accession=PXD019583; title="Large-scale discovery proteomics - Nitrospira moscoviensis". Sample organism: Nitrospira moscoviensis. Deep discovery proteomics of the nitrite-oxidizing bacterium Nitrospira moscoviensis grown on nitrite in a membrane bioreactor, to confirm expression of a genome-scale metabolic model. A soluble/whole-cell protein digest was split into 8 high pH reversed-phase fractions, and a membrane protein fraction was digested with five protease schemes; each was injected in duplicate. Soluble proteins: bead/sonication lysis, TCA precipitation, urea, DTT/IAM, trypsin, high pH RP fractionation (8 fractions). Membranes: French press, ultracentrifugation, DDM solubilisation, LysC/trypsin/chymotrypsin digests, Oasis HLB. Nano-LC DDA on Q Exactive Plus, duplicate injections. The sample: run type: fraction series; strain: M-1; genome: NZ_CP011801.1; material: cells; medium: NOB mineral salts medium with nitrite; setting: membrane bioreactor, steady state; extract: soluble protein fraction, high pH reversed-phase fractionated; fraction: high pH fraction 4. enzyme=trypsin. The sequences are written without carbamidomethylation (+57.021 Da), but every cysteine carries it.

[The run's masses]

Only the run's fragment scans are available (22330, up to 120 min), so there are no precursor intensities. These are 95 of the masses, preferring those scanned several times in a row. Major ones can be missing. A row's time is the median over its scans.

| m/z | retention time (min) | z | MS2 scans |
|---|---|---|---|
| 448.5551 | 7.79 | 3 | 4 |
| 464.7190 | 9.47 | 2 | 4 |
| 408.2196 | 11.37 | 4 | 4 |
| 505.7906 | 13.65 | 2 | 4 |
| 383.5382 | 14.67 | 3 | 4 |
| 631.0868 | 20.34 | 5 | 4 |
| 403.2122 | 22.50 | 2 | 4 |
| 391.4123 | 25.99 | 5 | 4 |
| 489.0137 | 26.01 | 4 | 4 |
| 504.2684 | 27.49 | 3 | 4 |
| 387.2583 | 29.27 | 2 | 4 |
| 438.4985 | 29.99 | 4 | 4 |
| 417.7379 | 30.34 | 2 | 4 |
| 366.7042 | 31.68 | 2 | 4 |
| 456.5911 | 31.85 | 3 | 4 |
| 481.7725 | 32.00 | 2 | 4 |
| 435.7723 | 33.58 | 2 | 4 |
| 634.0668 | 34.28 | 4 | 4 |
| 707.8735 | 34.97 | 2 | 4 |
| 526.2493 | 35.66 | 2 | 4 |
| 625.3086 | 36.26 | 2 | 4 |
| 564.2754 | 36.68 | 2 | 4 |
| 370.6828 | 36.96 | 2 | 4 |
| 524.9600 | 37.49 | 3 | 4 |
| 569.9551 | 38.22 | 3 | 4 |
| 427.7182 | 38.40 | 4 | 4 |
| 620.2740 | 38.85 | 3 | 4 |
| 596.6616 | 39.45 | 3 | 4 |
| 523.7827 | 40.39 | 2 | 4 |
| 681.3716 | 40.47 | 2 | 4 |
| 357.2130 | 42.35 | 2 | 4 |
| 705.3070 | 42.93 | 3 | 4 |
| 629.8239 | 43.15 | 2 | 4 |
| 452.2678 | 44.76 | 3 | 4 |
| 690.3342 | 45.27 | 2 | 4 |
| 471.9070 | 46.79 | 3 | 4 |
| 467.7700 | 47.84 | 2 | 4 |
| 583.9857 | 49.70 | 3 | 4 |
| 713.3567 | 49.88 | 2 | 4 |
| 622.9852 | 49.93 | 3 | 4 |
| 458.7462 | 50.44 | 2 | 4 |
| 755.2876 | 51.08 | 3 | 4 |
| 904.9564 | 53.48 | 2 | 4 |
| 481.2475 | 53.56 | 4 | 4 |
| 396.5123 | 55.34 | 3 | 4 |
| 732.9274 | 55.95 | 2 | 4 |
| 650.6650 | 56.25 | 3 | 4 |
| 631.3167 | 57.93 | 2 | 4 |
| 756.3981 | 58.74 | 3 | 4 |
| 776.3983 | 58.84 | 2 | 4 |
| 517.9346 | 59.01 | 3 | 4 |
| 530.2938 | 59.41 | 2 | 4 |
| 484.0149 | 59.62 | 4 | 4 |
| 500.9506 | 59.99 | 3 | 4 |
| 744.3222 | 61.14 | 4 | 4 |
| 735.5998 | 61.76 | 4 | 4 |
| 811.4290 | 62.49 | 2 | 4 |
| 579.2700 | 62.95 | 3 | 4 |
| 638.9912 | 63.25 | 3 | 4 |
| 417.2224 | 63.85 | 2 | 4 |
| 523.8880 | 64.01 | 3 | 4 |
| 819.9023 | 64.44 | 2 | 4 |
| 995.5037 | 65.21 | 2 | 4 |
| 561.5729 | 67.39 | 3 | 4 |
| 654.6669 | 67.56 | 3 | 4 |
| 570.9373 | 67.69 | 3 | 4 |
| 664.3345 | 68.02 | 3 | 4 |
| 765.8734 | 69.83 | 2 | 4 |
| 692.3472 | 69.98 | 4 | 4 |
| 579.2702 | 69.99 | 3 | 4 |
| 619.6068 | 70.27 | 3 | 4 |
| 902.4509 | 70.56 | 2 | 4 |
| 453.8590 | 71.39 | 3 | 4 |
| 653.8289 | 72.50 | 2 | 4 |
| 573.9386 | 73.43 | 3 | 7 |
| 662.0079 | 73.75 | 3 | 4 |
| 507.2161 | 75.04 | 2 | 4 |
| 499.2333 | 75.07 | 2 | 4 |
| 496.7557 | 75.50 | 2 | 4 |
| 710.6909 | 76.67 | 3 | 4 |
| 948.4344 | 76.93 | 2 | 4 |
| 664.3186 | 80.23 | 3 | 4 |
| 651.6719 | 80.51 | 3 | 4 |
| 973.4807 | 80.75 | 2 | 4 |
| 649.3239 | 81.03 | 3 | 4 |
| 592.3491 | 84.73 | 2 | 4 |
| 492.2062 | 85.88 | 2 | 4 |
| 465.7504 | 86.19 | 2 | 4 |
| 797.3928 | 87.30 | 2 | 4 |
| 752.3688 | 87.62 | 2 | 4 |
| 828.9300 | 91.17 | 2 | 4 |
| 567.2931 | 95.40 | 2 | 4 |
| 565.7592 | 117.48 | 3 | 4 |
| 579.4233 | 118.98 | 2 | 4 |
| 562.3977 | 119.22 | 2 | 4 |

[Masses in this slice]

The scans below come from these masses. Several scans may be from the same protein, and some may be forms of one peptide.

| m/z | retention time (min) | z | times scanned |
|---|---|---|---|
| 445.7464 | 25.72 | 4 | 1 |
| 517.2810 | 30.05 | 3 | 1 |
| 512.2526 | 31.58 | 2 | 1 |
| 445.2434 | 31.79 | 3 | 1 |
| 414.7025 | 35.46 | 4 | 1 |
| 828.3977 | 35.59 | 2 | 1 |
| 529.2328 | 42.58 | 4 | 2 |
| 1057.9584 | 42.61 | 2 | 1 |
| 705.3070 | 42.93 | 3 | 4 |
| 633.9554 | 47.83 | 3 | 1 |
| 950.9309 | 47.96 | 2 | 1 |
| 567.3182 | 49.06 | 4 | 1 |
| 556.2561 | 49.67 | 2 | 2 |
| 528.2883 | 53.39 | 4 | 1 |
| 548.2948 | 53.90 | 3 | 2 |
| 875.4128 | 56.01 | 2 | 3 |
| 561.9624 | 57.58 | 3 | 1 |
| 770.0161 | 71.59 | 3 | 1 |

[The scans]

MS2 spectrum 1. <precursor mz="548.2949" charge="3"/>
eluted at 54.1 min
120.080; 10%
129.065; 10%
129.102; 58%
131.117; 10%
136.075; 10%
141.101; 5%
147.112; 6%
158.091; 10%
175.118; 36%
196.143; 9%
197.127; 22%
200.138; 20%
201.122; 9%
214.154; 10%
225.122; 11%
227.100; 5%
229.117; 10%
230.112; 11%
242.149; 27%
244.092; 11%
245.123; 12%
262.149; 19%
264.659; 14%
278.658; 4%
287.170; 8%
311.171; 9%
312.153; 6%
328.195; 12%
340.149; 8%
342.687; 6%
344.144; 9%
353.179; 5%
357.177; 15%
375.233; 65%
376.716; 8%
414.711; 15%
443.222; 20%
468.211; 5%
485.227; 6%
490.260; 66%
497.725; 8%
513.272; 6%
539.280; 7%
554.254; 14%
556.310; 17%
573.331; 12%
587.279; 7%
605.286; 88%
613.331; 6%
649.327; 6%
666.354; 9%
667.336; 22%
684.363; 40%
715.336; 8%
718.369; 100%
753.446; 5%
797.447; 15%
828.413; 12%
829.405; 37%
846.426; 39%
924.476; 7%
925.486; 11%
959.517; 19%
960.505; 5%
Peak annotations: 718.369 (y6+), 605.286 (y5+), 490.260 (y4+), 375.233 (y3+), 684.363 (b6+), 846.426 (y7+), 829.405 (y7-NH3+), 175.118 (y1+), 242.149 (internal-LQ), 667.336 (b6-NH3+), 200.138 (b2+), 443.222 (b4+), 959.517 (y8+), 262.149 (y2+), 556.310 (b5+), 797.447 (b7+), 414.711 (y7-H2O++), 357.177 (internal-QDL), 328.195 (b3+), 245.123 (y2-NH3+), 828.413 (y7-H2O+), 244.092 (internal-QD), 158.091 (y1-NH3+), 214.154 (internal-LQ-CO), 229.117 (internal-DL), 201.122 (internal-LS), 344.144 (internal-LDD), 311.171 (b3-NH3+), 666.354 (b6-H2O+), 539.280 (b5-NH3+), 587.279 (y5-H2O+), 342.687 (b6++), 278.658 (b5++)
Peptide: AKQDLQIQLDDLSR
Certainty: confident, 98%
From: Putative Murein lipoprotein (Modular protein) (NITMOv2_2049, A0A0K2GBY7)

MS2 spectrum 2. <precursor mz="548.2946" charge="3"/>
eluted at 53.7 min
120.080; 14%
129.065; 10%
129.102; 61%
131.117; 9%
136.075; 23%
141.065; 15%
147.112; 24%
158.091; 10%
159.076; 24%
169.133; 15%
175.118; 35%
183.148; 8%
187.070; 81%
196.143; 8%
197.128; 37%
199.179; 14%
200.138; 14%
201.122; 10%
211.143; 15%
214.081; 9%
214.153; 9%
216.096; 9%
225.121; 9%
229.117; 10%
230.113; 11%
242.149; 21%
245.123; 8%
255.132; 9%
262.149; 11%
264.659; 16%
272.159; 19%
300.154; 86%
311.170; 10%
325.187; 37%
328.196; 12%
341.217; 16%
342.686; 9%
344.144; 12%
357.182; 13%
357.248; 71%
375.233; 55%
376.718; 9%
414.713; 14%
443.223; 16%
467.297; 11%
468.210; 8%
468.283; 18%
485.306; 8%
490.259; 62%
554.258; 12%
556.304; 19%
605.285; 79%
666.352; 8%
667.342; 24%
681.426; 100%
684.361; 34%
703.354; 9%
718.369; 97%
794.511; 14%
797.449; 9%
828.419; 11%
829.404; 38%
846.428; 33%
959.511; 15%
Same precursor as scan 1 and at about the same time. Shared peaks include scan 1's y1+, y2+, y3+, y4+, y5+, y6+, y7+ and y8+.
Peak annotations: 718.369 (y6+), 605.285 (y5+), 490.259 (y4+), 375.233 (y3+), 829.404 (y7-NH3+), 175.118 (y1+), 684.361 (b6+), 846.428 (y7+), 667.342 (b6-NH3+), 242.149 (internal-LQ), 556.304 (b5+), 443.223 (b4+), 959.511 (y8+), 414.713 (y7-H2O++), 200.138 (b2+), 344.144 (internal-LDD), 328.196 (b3+), 828.419 (y7-H2O+), 262.149 (y2+), 201.122 (internal-LS), 311.170 (b3-NH3+), 158.091 (y1-NH3+), 229.117 (internal-DL), 214.153 (internal-LQ-CO), 797.449 (b7+), 342.686 (b6++), 666.352 (b6-H2O+), 245.123 (y2-NH3+)
Peptide: AKQDLQIQLDDLSR
Certainty: confident, 99%
From: Putative Murein lipoprotein (Modular protein) (NITMOv2_2049, A0A0K2GBY7)
Probably co-isolated: GELLPVQPLK (2+), giving 147.112 (y1+), 187.070 (b2+), 300.154 (b3+), 357.248 (y3+), 485.306 (y4+), 681.426 (y6+), 794.511 (y7+)

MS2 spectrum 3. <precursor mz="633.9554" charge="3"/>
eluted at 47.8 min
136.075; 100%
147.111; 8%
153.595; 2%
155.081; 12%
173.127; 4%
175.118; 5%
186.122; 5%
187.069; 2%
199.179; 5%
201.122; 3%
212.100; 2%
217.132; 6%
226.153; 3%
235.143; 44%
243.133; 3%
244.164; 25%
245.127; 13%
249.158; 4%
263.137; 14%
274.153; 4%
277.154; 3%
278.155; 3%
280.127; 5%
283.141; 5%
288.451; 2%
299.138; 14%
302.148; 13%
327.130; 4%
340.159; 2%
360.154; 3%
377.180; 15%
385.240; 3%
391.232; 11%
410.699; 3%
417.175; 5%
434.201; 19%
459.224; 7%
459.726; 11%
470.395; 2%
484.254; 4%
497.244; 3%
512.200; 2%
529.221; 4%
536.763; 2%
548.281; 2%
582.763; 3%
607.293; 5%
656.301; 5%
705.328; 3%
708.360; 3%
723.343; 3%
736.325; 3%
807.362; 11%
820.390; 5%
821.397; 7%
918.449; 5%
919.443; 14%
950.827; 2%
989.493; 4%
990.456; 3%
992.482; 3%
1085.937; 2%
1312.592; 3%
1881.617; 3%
Peak annotations: 136.075 (immonium Y), 235.143 (a2+), 263.137 (b2+), 299.138 (internal-YY-CO), 245.127 (b2-H2O+), 459.726 (y9-NH3++), 807.362 (y8+), 147.111 (y1+), 459.224 (y9-H2O++), 918.449 (y9-NH3+), 656.301 (y13++), 186.122 (internal-GK), 607.293 (y6+), 327.130 (internal-YY), 992.482 (y10+), 736.325 (b5+), 278.155 (y2+), 360.154 (y7-NH3++), 582.763 (b10++), 187.069 (internal-EG)
Peptide: YVYYFGDGKAEGASNMK
Certainty: confident, 99%
From: Pyruvate, phosphate dikinase (ppdK, A0A0K2GF53)

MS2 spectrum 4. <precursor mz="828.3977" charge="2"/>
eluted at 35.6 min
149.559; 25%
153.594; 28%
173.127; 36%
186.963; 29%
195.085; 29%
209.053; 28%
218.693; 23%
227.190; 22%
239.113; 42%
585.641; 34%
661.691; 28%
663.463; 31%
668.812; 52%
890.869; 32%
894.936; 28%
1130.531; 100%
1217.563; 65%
Peak annotations: 1130.531 (y9+), 1217.563 (y10+), 668.812 (y11-H2O++), 239.113 (internal-TH), 173.127 (a2+)
Peptide: TVTHSPDLHCLGYR
Certainty: possible, 60%
From: Putative Ribonuclease Z (NITMOv2_0470, A0A0K2G7H4), if the peptide is right

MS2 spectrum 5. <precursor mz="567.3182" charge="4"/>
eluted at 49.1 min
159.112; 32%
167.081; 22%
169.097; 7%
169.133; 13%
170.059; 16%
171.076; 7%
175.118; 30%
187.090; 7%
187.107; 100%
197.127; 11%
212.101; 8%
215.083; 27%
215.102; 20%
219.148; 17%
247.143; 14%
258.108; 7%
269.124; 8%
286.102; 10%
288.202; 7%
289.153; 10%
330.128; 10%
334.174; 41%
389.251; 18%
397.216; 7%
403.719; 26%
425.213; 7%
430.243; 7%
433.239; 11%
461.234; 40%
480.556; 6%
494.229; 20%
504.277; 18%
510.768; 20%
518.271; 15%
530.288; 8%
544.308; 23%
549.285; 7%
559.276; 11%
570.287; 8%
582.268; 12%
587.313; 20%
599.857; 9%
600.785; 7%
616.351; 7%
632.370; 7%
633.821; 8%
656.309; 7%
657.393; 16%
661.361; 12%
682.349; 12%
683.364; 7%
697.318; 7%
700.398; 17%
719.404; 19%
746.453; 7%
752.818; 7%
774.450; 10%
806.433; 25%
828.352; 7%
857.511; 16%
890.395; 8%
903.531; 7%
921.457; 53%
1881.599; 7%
Peak annotations: 921.457 (y8-H2O+), 461.234 (y8-H2O++), 175.118 (y1+), 682.349 (y12++), 661.361 (b5+), 774.450 (b6+), 633.821 (y11++), 288.202 (y2+), 616.351 (y5+), 746.453 (a6+)
Peptide: RVEIYLKPVVEGHEQEALR via the M+1 peak
Certainty: possible, 55%
Also possible: AYIEAIEKHDIVIAIGPAGTGK, unlikely, 15%
From: Inner membrane lipoprotein YiaD (yiaD, A0A0K2GAD1), if the peptide is right

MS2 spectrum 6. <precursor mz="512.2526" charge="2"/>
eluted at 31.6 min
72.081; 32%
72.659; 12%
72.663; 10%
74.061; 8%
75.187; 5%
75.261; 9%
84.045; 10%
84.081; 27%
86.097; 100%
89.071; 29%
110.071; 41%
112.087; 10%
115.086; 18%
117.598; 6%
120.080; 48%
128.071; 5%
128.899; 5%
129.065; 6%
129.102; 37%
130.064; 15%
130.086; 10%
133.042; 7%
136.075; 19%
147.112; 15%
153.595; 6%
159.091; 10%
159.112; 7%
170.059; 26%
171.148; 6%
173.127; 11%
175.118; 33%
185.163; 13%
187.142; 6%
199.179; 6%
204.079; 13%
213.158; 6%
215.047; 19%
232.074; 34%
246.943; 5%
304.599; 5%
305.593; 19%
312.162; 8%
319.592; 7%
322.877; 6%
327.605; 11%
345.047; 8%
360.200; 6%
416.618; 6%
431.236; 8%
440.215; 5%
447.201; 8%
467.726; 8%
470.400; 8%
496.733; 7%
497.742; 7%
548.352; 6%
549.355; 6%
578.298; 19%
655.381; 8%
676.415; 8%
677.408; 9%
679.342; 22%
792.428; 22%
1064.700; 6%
Peak annotations: 86.097 (immonium L/I), 120.080 (immonium F), 232.074 (b2+), 175.118 (y1+), 679.342 (y6+), 792.428 (y7+), 578.298 (y5+), 204.079 (a2+), 112.087 (immonium R-NH3), 467.726 (y8-H2O++), 74.061 (immonium T), 431.236 (y4+), 133.042 (immonium C(cam)), 360.200 (y3+)
Peptide: ACLTFAANR
Certainty: confident, 99%
From: DUF433 domain-containing protein (NITMOv2_2692, A0A0K2GDS8)

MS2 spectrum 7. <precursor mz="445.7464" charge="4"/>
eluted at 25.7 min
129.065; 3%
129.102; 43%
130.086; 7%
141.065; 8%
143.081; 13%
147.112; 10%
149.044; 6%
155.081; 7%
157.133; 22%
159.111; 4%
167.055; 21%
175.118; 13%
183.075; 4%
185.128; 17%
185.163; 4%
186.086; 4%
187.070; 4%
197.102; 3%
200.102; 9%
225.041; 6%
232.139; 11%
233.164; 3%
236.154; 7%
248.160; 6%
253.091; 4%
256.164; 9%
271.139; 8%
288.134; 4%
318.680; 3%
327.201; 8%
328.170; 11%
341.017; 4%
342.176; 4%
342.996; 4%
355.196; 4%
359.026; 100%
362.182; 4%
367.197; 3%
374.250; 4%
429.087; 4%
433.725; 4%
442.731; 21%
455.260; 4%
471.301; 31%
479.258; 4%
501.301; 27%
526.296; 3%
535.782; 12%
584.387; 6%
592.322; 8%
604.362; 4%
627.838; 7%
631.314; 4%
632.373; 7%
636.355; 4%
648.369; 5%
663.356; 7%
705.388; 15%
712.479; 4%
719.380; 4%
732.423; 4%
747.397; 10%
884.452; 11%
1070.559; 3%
Peak annotations: 129.102 (y1-H2O+), 157.133 (a2+), 442.731 (y9++), 185.128 (b2+), 535.782 (y11++), 884.452 (y9+), 147.112 (y1+), 747.397 (y8+), 256.164 (b3+), 200.102 (internal-GAA), 592.322 (y12++), 271.139 (internal-AAQ), 327.201 (b4+), 130.086 (y1-NH3+), 627.838 (y13++), 632.373 (y7+), 663.356 (y14++), 248.160 (y2+), 342.176 (internal-AAAQ), 455.260 (b5+), 433.725 (y9-H2O++), 1070.559 (y11+), 526.296 (b6+)
Peptide: LAAAQAALSVHDGKGAATK
Certainty: confident, 99%
From: Pyruvate, phosphate dikinase (ppdK, A0A0K2GF53)

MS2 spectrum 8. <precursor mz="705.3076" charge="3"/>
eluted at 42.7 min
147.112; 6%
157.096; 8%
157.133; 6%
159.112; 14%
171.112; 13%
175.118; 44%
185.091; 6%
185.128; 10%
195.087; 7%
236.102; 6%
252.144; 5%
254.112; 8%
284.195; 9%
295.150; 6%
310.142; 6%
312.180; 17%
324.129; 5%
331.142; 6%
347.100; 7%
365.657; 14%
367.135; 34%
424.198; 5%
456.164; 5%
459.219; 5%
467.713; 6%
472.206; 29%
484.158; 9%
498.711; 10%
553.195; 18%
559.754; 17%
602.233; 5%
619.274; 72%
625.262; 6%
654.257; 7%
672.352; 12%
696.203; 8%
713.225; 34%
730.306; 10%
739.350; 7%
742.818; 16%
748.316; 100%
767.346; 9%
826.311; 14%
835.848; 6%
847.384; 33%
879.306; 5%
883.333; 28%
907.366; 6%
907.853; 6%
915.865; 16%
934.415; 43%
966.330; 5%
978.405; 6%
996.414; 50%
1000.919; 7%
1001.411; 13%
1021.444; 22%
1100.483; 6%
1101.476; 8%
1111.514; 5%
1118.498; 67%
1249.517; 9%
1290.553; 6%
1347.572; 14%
Peak annotations: 748.316 (y5+), 619.274 (y4+), 1118.498 (y9+), 996.414 (b10+), 175.118 (y1+), 934.415 (y7+), 367.135 (internal-HGGD), 847.384 (y6+), 472.206 (y3+), 1021.444 (y8+), 559.754 (y9++), 312.180 (y2+), 742.818 (y13++), 915.865 (y16++), 365.657 (y5-H2O++), 1347.572 (y12+), 1001.411 (y18++ isotope), 171.112 (b2+), 730.306 (y5-H2O+), 498.711 (b10++), 767.346 (b7+), 1249.517 (b13-H2O+), 484.158 (internal-CGEH), 284.195 (b3+), 1101.476 (y9-NH3+), 157.096 (internal-PS-CO), 739.350 (a7+), 195.087 (internal-HG), 1000.919 (y18++), 347.100 (internal-CGE), 467.713 (y7++), 835.848 (y15++), 331.142 (internal-GIC), 310.142 (y4++), 978.405 (b10-H2O+), 1100.483 (y9-H2O+), 185.091 (internal-PS), 295.150 (y2-NH3+), 1290.553 (y11+), 625.262 (b13-H2O++), 424.198 (y6++), 324.129 (internal-GEH)
Peptide: LGICGEHGGDPSSVEFCHR
Certainty: confident, 99%
From: Pyruvate, phosphate dikinase (ppdK, A0A0K2GF53)

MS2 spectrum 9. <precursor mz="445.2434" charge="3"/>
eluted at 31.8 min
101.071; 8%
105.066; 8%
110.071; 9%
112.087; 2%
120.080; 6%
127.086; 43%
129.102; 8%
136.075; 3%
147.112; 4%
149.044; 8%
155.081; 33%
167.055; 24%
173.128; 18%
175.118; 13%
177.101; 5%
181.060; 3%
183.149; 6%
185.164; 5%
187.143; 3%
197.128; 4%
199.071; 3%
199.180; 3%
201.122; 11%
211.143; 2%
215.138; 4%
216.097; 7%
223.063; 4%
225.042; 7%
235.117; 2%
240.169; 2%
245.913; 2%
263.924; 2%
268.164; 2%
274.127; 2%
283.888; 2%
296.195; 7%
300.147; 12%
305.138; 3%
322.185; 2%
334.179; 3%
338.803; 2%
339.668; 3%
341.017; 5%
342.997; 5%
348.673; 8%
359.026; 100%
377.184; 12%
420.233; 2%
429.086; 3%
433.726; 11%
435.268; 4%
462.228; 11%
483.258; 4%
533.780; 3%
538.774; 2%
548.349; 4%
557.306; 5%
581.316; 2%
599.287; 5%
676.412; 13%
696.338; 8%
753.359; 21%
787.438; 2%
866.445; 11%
Peak annotations: 127.086 (a2+), 155.081 (b2+), 753.359 (y7+), 175.118 (y1+), 377.184 (y7++), 300.147 (y5++), 433.726 (y8++), 462.228 (y4+), 866.445 (y8+), 110.071 (immonium H), 348.673 (y6++), 696.338 (y6+), 599.287 (y5+), 483.258 (y9++), 533.780 (y10++), 339.668 (y6-H2O++), 581.316 (y11-H2O++), 240.169 (a3+), 112.087 (immonium R-NH3), 268.164 (b3+)
Peptide: GPLTVIGPHGTER
Certainty: confident, 99%
From: Putative Ribonuclease Z (NITMOv2_0470, A0A0K2G7H4)

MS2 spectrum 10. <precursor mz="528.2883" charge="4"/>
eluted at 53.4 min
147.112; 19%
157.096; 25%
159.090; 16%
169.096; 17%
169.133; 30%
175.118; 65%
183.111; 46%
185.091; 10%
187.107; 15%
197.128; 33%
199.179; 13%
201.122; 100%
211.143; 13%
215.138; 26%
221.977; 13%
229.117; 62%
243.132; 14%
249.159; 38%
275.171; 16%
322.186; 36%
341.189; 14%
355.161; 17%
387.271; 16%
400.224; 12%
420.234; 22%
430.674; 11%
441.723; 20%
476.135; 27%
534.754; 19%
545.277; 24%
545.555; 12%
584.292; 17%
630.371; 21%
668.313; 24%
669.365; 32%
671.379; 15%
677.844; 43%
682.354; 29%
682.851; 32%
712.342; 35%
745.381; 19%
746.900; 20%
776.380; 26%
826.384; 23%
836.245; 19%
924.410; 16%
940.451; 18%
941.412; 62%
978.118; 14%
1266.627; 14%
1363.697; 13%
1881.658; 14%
Peak annotations: 201.122 (a2+), 175.118 (y1+), 229.117 (b2+), 682.851 (y12++ isotope), 682.354 (y12++), 441.723 (y7++), 745.381 (y6+), 534.754 (y9++), 584.292 (y10++), 1266.627 (y11+), 1363.697 (y12+)
Peptide: VEIYLKPVVEGHEQEALR via the M+1 peak
Certainty: probable, 90%
From: Inner membrane lipoprotein YiaD (yiaD, A0A0K2GAD1)

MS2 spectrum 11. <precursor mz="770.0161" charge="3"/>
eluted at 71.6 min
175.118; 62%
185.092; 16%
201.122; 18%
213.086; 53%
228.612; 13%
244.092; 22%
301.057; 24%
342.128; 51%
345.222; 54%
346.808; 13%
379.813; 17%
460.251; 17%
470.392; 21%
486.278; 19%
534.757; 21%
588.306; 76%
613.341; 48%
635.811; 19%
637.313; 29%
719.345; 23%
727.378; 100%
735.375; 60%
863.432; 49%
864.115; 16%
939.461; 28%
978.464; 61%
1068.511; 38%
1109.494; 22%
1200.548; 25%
Peak annotations: 727.378 (b7+), 588.306 (y6+), 175.118 (y1+), 978.464 (y9+), 735.375 (y7+), 345.222 (y3+), 213.086 (internal-PD), 342.128 (internal-PDE), 863.432 (y8+), 613.341 (b6+), 1068.511 (b10+), 939.461 (b9+), 244.092 (internal-DQ), 1109.494 (y10+), 534.757 (b10++), 460.251 (y4+), 185.092 (internal-PD-CO)
Peptide: SRGNVVNPDEMMDQFGADAVR
Certainty: confident, 99%
From: Leucine--tRNA ligase (leuS, A0A0K2GJ43)

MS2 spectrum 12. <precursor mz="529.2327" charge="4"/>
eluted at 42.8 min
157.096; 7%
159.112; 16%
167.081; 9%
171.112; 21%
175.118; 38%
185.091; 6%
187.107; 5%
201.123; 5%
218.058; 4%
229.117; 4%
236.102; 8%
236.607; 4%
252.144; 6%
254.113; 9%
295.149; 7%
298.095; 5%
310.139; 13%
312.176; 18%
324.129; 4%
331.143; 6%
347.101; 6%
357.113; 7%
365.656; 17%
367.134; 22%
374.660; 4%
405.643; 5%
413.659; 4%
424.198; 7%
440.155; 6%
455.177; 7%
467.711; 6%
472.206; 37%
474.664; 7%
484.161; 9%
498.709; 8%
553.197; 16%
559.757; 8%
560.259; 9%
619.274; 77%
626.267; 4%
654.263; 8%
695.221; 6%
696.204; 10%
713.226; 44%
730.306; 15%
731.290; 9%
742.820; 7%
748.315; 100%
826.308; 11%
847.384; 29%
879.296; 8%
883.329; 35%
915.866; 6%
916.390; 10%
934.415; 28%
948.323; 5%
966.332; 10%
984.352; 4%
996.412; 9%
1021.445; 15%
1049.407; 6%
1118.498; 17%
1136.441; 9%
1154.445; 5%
Same neutral mass as scan 8, at another charge and at about the same time. Recurring here: scan 8's y6++, y7+, y7++, y8+, y9+, y9++, y13++ and y16++.
Peak annotations: 748.315 (y5+), 619.274 (y4+), 175.118 (y1+), 472.206 (y3+), 847.384 (y6+), 934.415 (y7+), 367.134 (internal-HGGD), 171.112 (b2+), 312.176 (y2+), 365.656 (y5-H2O++), 1118.498 (y9+), 159.112 (internal-SV-CO), 1021.445 (y8+), 730.306 (y5-H2O+), 310.139 (y4++), 731.290 (y5-NH3+), 996.412 (b10+), 484.161 (internal-CGEH), 167.081 (internal-PS-H2O), 560.259 (y9++ isotope), 559.757 (y9++), 498.709 (b10++), 455.177 (y3-NH3+), 295.149 (y2-NH3+), 157.096 (internal-PS-CO), 742.820 (y13++), 424.198 (y6++), 347.101 (internal-CGE), 185.091 (internal-PS), 915.866 (y16++), 331.143 (internal-GIC), 467.711 (y7++), 201.123 (internal-VE-CO), 298.095 (internal-CH), 187.107 (internal-SV), 236.607 (y3++), 374.660 (y5++), 218.058 (internal-CG), 229.117 (internal-VE), 324.129 (internal-GEH)
Peptide: LGICGEHGGDPSSVEFCHR
Certainty: confident, 99%
From: Pyruvate, phosphate dikinase (ppdK, A0A0K2GF53)

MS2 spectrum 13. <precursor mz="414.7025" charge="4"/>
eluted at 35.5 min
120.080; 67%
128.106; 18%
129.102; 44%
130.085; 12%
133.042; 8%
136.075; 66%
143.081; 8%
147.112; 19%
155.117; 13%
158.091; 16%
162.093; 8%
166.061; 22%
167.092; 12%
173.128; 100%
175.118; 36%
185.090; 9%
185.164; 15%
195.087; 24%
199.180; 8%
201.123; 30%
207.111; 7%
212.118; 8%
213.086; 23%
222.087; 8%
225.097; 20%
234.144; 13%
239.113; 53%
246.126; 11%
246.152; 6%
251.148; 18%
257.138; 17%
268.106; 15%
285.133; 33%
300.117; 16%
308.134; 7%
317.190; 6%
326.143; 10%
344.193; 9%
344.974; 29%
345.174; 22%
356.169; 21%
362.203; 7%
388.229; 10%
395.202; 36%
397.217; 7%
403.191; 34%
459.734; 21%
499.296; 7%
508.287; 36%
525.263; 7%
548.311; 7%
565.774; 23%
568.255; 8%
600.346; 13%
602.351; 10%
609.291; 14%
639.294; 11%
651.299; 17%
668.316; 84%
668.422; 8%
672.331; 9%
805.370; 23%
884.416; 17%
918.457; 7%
Peak annotations: 173.128 (a2+), 668.316 (y5+), 136.075 (immonium Y), 239.113 (internal-TH), 395.202 (y3+), 175.118 (y1+), 508.287 (y4+), 403.191 (y6++), 201.123 (b2+), 565.774 (y9++), 213.086 (internal-PD), 805.370 (y6+), 459.734 (y7++), 225.097 (internal-HS), 251.148 (internal-LH), 158.091 (y1-NH3+), 300.117 (internal-SPD), 609.291 (y10++), 326.143 (internal-THS), 185.090 (internal-SP), 133.042 (immonium C(cam)), 308.134 (internal-THS-H2O), 918.457 (y7+)
Peptide: TVTHSPDLHCLGYR
Certainty: confident, 99%
From: Putative Ribonuclease Z (NITMOv2_0470, A0A0K2G7H4)
Probably co-isolated: AFHPDFYQSK (3+), giving 147.112 (y1+), 234.144 (y2+), 356.169 (b3+), 362.203 (y3+), 525.263 (y4+), 672.331 (y5+), 884.416 (y7+)

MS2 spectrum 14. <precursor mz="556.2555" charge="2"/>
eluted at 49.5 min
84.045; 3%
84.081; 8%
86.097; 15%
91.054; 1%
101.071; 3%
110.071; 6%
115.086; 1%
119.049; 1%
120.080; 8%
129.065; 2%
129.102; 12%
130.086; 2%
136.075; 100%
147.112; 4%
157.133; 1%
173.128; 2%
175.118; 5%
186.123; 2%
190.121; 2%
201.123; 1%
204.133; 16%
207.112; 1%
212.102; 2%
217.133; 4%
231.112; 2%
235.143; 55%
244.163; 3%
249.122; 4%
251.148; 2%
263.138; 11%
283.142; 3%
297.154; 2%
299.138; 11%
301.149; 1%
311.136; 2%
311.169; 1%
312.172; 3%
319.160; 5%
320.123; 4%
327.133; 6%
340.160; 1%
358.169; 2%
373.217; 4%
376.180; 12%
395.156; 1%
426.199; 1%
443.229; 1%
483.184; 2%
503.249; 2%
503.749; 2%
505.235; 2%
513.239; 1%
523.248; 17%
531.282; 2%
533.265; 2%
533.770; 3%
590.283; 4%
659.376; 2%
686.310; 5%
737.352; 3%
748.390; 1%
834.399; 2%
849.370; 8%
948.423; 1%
Relative to scan 3, this peptide measures about 788.35 Da lighter. The peaks in common include scan 3's b2+ and y1+. Shifted by that mass: scan 3's y10+ to 204.133 (y2+ here).
Peak annotations: 136.075 (immonium Y), 235.143 (a2+), 523.248 (y5+), 204.133 (y2+), 376.180 (y4+), 129.102 (y1-H2O+), 263.138 (b2+), 299.138 (internal-YY-CO), 849.370 (y7+), 120.080 (immonium F), 84.081 (immonium K-NH3), 327.133 (internal-YY), 686.310 (y6+), 319.160 (y3+), 320.123 (internal-FGD), 147.112 (y1+), 283.142 (internal-YF-CO), 505.235 (y5-H2O+), 311.136 (internal-YF), 186.123 (y2-H2O+), 358.169 (y4-H2O+), 130.086 (y1-NH3+), 483.184 (internal-YFGD), 426.199 (b3+), 301.149 (y3-H2O+)
Peptide: YVYYFGDGK
Certainty: confident, 99%
From: Pyruvate, phosphate dikinase (ppdK, A0A0K2GF53)

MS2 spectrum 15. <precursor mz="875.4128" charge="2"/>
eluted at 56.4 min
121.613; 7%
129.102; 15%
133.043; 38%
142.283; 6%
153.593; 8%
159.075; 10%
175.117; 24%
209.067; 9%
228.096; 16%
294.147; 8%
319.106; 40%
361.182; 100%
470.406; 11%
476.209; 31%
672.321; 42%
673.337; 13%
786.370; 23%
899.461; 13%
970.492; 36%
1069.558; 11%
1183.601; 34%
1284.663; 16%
Peak annotations: 361.182 (y3+), 672.321 (y6+), 319.106 (b3+), 133.043 (immonium C(cam)), 970.492 (y9+), 1183.601 (y12+), 476.209 (y4+), 175.117 (y1+), 786.370 (y7+), 1284.663 (y13+), 899.461 (y8+), 1069.558 (y10+), 159.075 (b2+)
Peptide: TGCFTGGVAINPVN(deam)GER
Certainty: confident, 99%
From: Leucine--tRNA ligase (leuS, A0A0K2GJ43)

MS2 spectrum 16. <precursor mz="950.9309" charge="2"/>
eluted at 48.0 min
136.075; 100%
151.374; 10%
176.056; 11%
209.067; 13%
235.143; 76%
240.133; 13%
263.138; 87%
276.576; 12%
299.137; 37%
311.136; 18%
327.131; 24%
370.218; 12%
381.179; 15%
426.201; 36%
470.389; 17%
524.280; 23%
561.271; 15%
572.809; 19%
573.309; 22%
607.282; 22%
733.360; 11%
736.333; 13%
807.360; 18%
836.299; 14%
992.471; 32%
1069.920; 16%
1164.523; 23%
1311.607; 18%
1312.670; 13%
Peak annotations: 136.075 (immonium Y), 263.138 (b2+), 235.143 (a2+), 299.137 (internal-YY-CO), 426.201 (b3+), 992.471 (y10+), 327.131 (internal-YY), 1164.523 (b10+), 607.282 (y6+), 807.360 (y8+), 1311.607 (y13+), 311.136 (internal-YF), 736.333 (b5+)
Peptide: YVYYFGDGKAEGASNMK via the M+1 peak
Certainty: confident, 99%
From: Pyruvate, phosphate dikinase (ppdK, A0A0K2GF53)

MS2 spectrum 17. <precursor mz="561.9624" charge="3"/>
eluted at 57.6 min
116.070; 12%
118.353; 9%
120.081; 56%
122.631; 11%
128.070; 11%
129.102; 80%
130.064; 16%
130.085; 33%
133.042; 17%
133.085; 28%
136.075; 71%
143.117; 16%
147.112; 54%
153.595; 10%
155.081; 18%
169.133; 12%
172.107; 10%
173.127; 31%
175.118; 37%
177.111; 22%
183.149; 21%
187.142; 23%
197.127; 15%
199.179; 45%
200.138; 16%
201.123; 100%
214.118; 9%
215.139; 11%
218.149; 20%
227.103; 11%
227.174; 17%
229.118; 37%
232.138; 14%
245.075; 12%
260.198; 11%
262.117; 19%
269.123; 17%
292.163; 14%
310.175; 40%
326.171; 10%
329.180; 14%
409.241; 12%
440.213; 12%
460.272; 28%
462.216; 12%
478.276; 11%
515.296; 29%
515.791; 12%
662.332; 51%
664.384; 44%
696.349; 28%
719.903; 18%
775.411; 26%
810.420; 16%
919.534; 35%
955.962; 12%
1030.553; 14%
Peak annotations: none made
Peptide: unknown

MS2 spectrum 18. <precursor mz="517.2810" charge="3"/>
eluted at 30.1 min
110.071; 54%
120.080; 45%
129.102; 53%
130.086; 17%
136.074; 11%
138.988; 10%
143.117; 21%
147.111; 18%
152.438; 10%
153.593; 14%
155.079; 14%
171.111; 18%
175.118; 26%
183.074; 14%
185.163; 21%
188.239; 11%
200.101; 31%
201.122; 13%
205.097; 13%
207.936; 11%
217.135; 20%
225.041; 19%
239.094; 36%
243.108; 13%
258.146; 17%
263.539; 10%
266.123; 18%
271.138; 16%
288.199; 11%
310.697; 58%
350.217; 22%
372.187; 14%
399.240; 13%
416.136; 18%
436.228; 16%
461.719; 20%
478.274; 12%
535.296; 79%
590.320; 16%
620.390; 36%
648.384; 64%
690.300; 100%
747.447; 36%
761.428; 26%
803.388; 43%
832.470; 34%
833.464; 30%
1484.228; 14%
Peak annotations: 690.300 (y6+), 535.296 (b5+), 648.384 (b6+), 110.071 (immonium H), 129.102 (y1-H2O+), 803.388 (y7+), 747.447 (b7+), 350.217 (b3+), 143.117 (internal-GI-CO), 185.163 (a2+), 147.111 (y1+), 171.111 (internal-GI), 416.136 (internal-GEDN), 266.123 (internal-HQ), 258.146 (y2-NH3+), 130.086 (y1-NH3+), 436.228 (internal-HQGI), 372.187 (y3-NH3+), 243.108 (internal-NQ), 478.274 (b4+)
Peptide: LVHQGIVLGEDNQK
Certainty: confident, 99%
From: Leucine--tRNA ligase (leuS, A0A0K2GJ43)

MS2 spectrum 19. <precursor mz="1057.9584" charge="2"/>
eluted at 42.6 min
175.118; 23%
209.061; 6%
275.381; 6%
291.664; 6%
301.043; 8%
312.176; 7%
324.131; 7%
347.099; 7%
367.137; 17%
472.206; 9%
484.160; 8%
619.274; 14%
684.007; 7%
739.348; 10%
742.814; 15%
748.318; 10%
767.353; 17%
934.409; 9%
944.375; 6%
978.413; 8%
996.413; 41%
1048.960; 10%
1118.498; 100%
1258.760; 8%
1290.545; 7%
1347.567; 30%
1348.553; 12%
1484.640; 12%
Peak annotations: 1118.498 (y9+), 996.413 (b10+), 1347.567 (y12+), 175.118 (y1+), 767.353 (b7+), 367.137 (internal-HGGD), 742.814 (y13++), 619.274 (y4+), 748.318 (y5+), 739.348 (a7+), 934.409 (y7+), 472.206 (y3+), 978.413 (b10-H2O+), 484.160 (internal-CGEH), 1290.545 (y11+), 324.131 (internal-GEH), 312.176 (y2+), 347.099 (internal-CGE)
Peptide: LGICGEHGGDPSSVEFCHR via the M+1 peak
Certainty: confident, 99%
From: Pyruvate, phosphate dikinase (ppdK, A0A0K2GF53)

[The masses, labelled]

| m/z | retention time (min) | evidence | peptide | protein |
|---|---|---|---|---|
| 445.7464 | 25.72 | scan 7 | LAAAQAALSVHDGKGAATK | ppdK |
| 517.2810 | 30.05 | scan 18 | LVHQGIVLGEDNQK | leuS |
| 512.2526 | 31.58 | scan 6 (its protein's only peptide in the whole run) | ACLTFAANR | DUF433 domain-containing protein (A0A0K2GDS8) (rests on one peptide) |
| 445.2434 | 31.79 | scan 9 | GPLTVIGPHGTER | Putative Ribonuclease Z (A0A0K2G7H4) |
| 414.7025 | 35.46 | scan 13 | TVTHSPDLHCLGYR | Putative Ribonuclease Z (A0A0K2G7H4) |
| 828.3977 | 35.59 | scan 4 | TVTHSPDLHCLGYR (uncertain) | Putative Ribonuclease Z (A0A0K2G7H4), if the peptide is right |
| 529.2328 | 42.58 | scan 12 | LGICGEHGGDPSSVEFCHR | ppdK |
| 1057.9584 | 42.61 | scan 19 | LGICGEHGGDPSSVEFCHR via the M+1 peak | ppdK |
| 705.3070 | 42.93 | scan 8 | LGICGEHGGDPSSVEFCHR | ppdK |
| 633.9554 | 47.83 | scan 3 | YVYYFGDGKAEGASNMK | ppdK |
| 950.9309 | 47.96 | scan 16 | YVYYFGDGKAEGASNMK via the M+1 peak | ppdK |
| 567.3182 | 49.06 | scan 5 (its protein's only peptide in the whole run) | RVEIYLKPVVEGHEQEALR via the M+1 peak (uncertain) | yiaD, if the peptide is right (rests on one peptide) |
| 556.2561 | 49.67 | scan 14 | YVYYFGDGK | ppdK |
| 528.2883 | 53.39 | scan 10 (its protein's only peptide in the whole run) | VEIYLKPVVEGHEQEALR via the M+1 peak | yiaD (rests on one peptide) |
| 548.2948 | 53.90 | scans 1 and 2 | AKQDLQIQLDDLSR | Putative Murein lipoprotein (Modular protein) (A0A0K2GBY7) |
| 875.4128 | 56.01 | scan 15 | TGCFTGGVAINPVN(deam)GER | leuS |
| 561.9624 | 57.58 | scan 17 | no label | - |
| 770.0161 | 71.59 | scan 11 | SRGNVVNPDEMMDQFGADAVR | leuS |

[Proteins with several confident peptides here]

- Scans 3, 7, 8, 12, 14, 16 and 19: 4 peptides of Pyruvate, phosphate dikinase (ppdK, A0A0K2GF53). These scans cover residues 5-21, 853-871 and 889-907 of its 935 residues.
- Scans 9 and 13: 2 peptides of Putative Ribonuclease Z (NITMOv2_0470, A0A0K2G7H4). These scans cover residues 87-99 and 139-152 of its 252 residues. Scan 4 may belong here too.
- Scans 11, 15 and 18: 3 peptides of Leucine--tRNA ligase (leuS, A0A0K2GJ43). These scans cover residues 303-319, 572-585 and 589-609 of its 811 residues.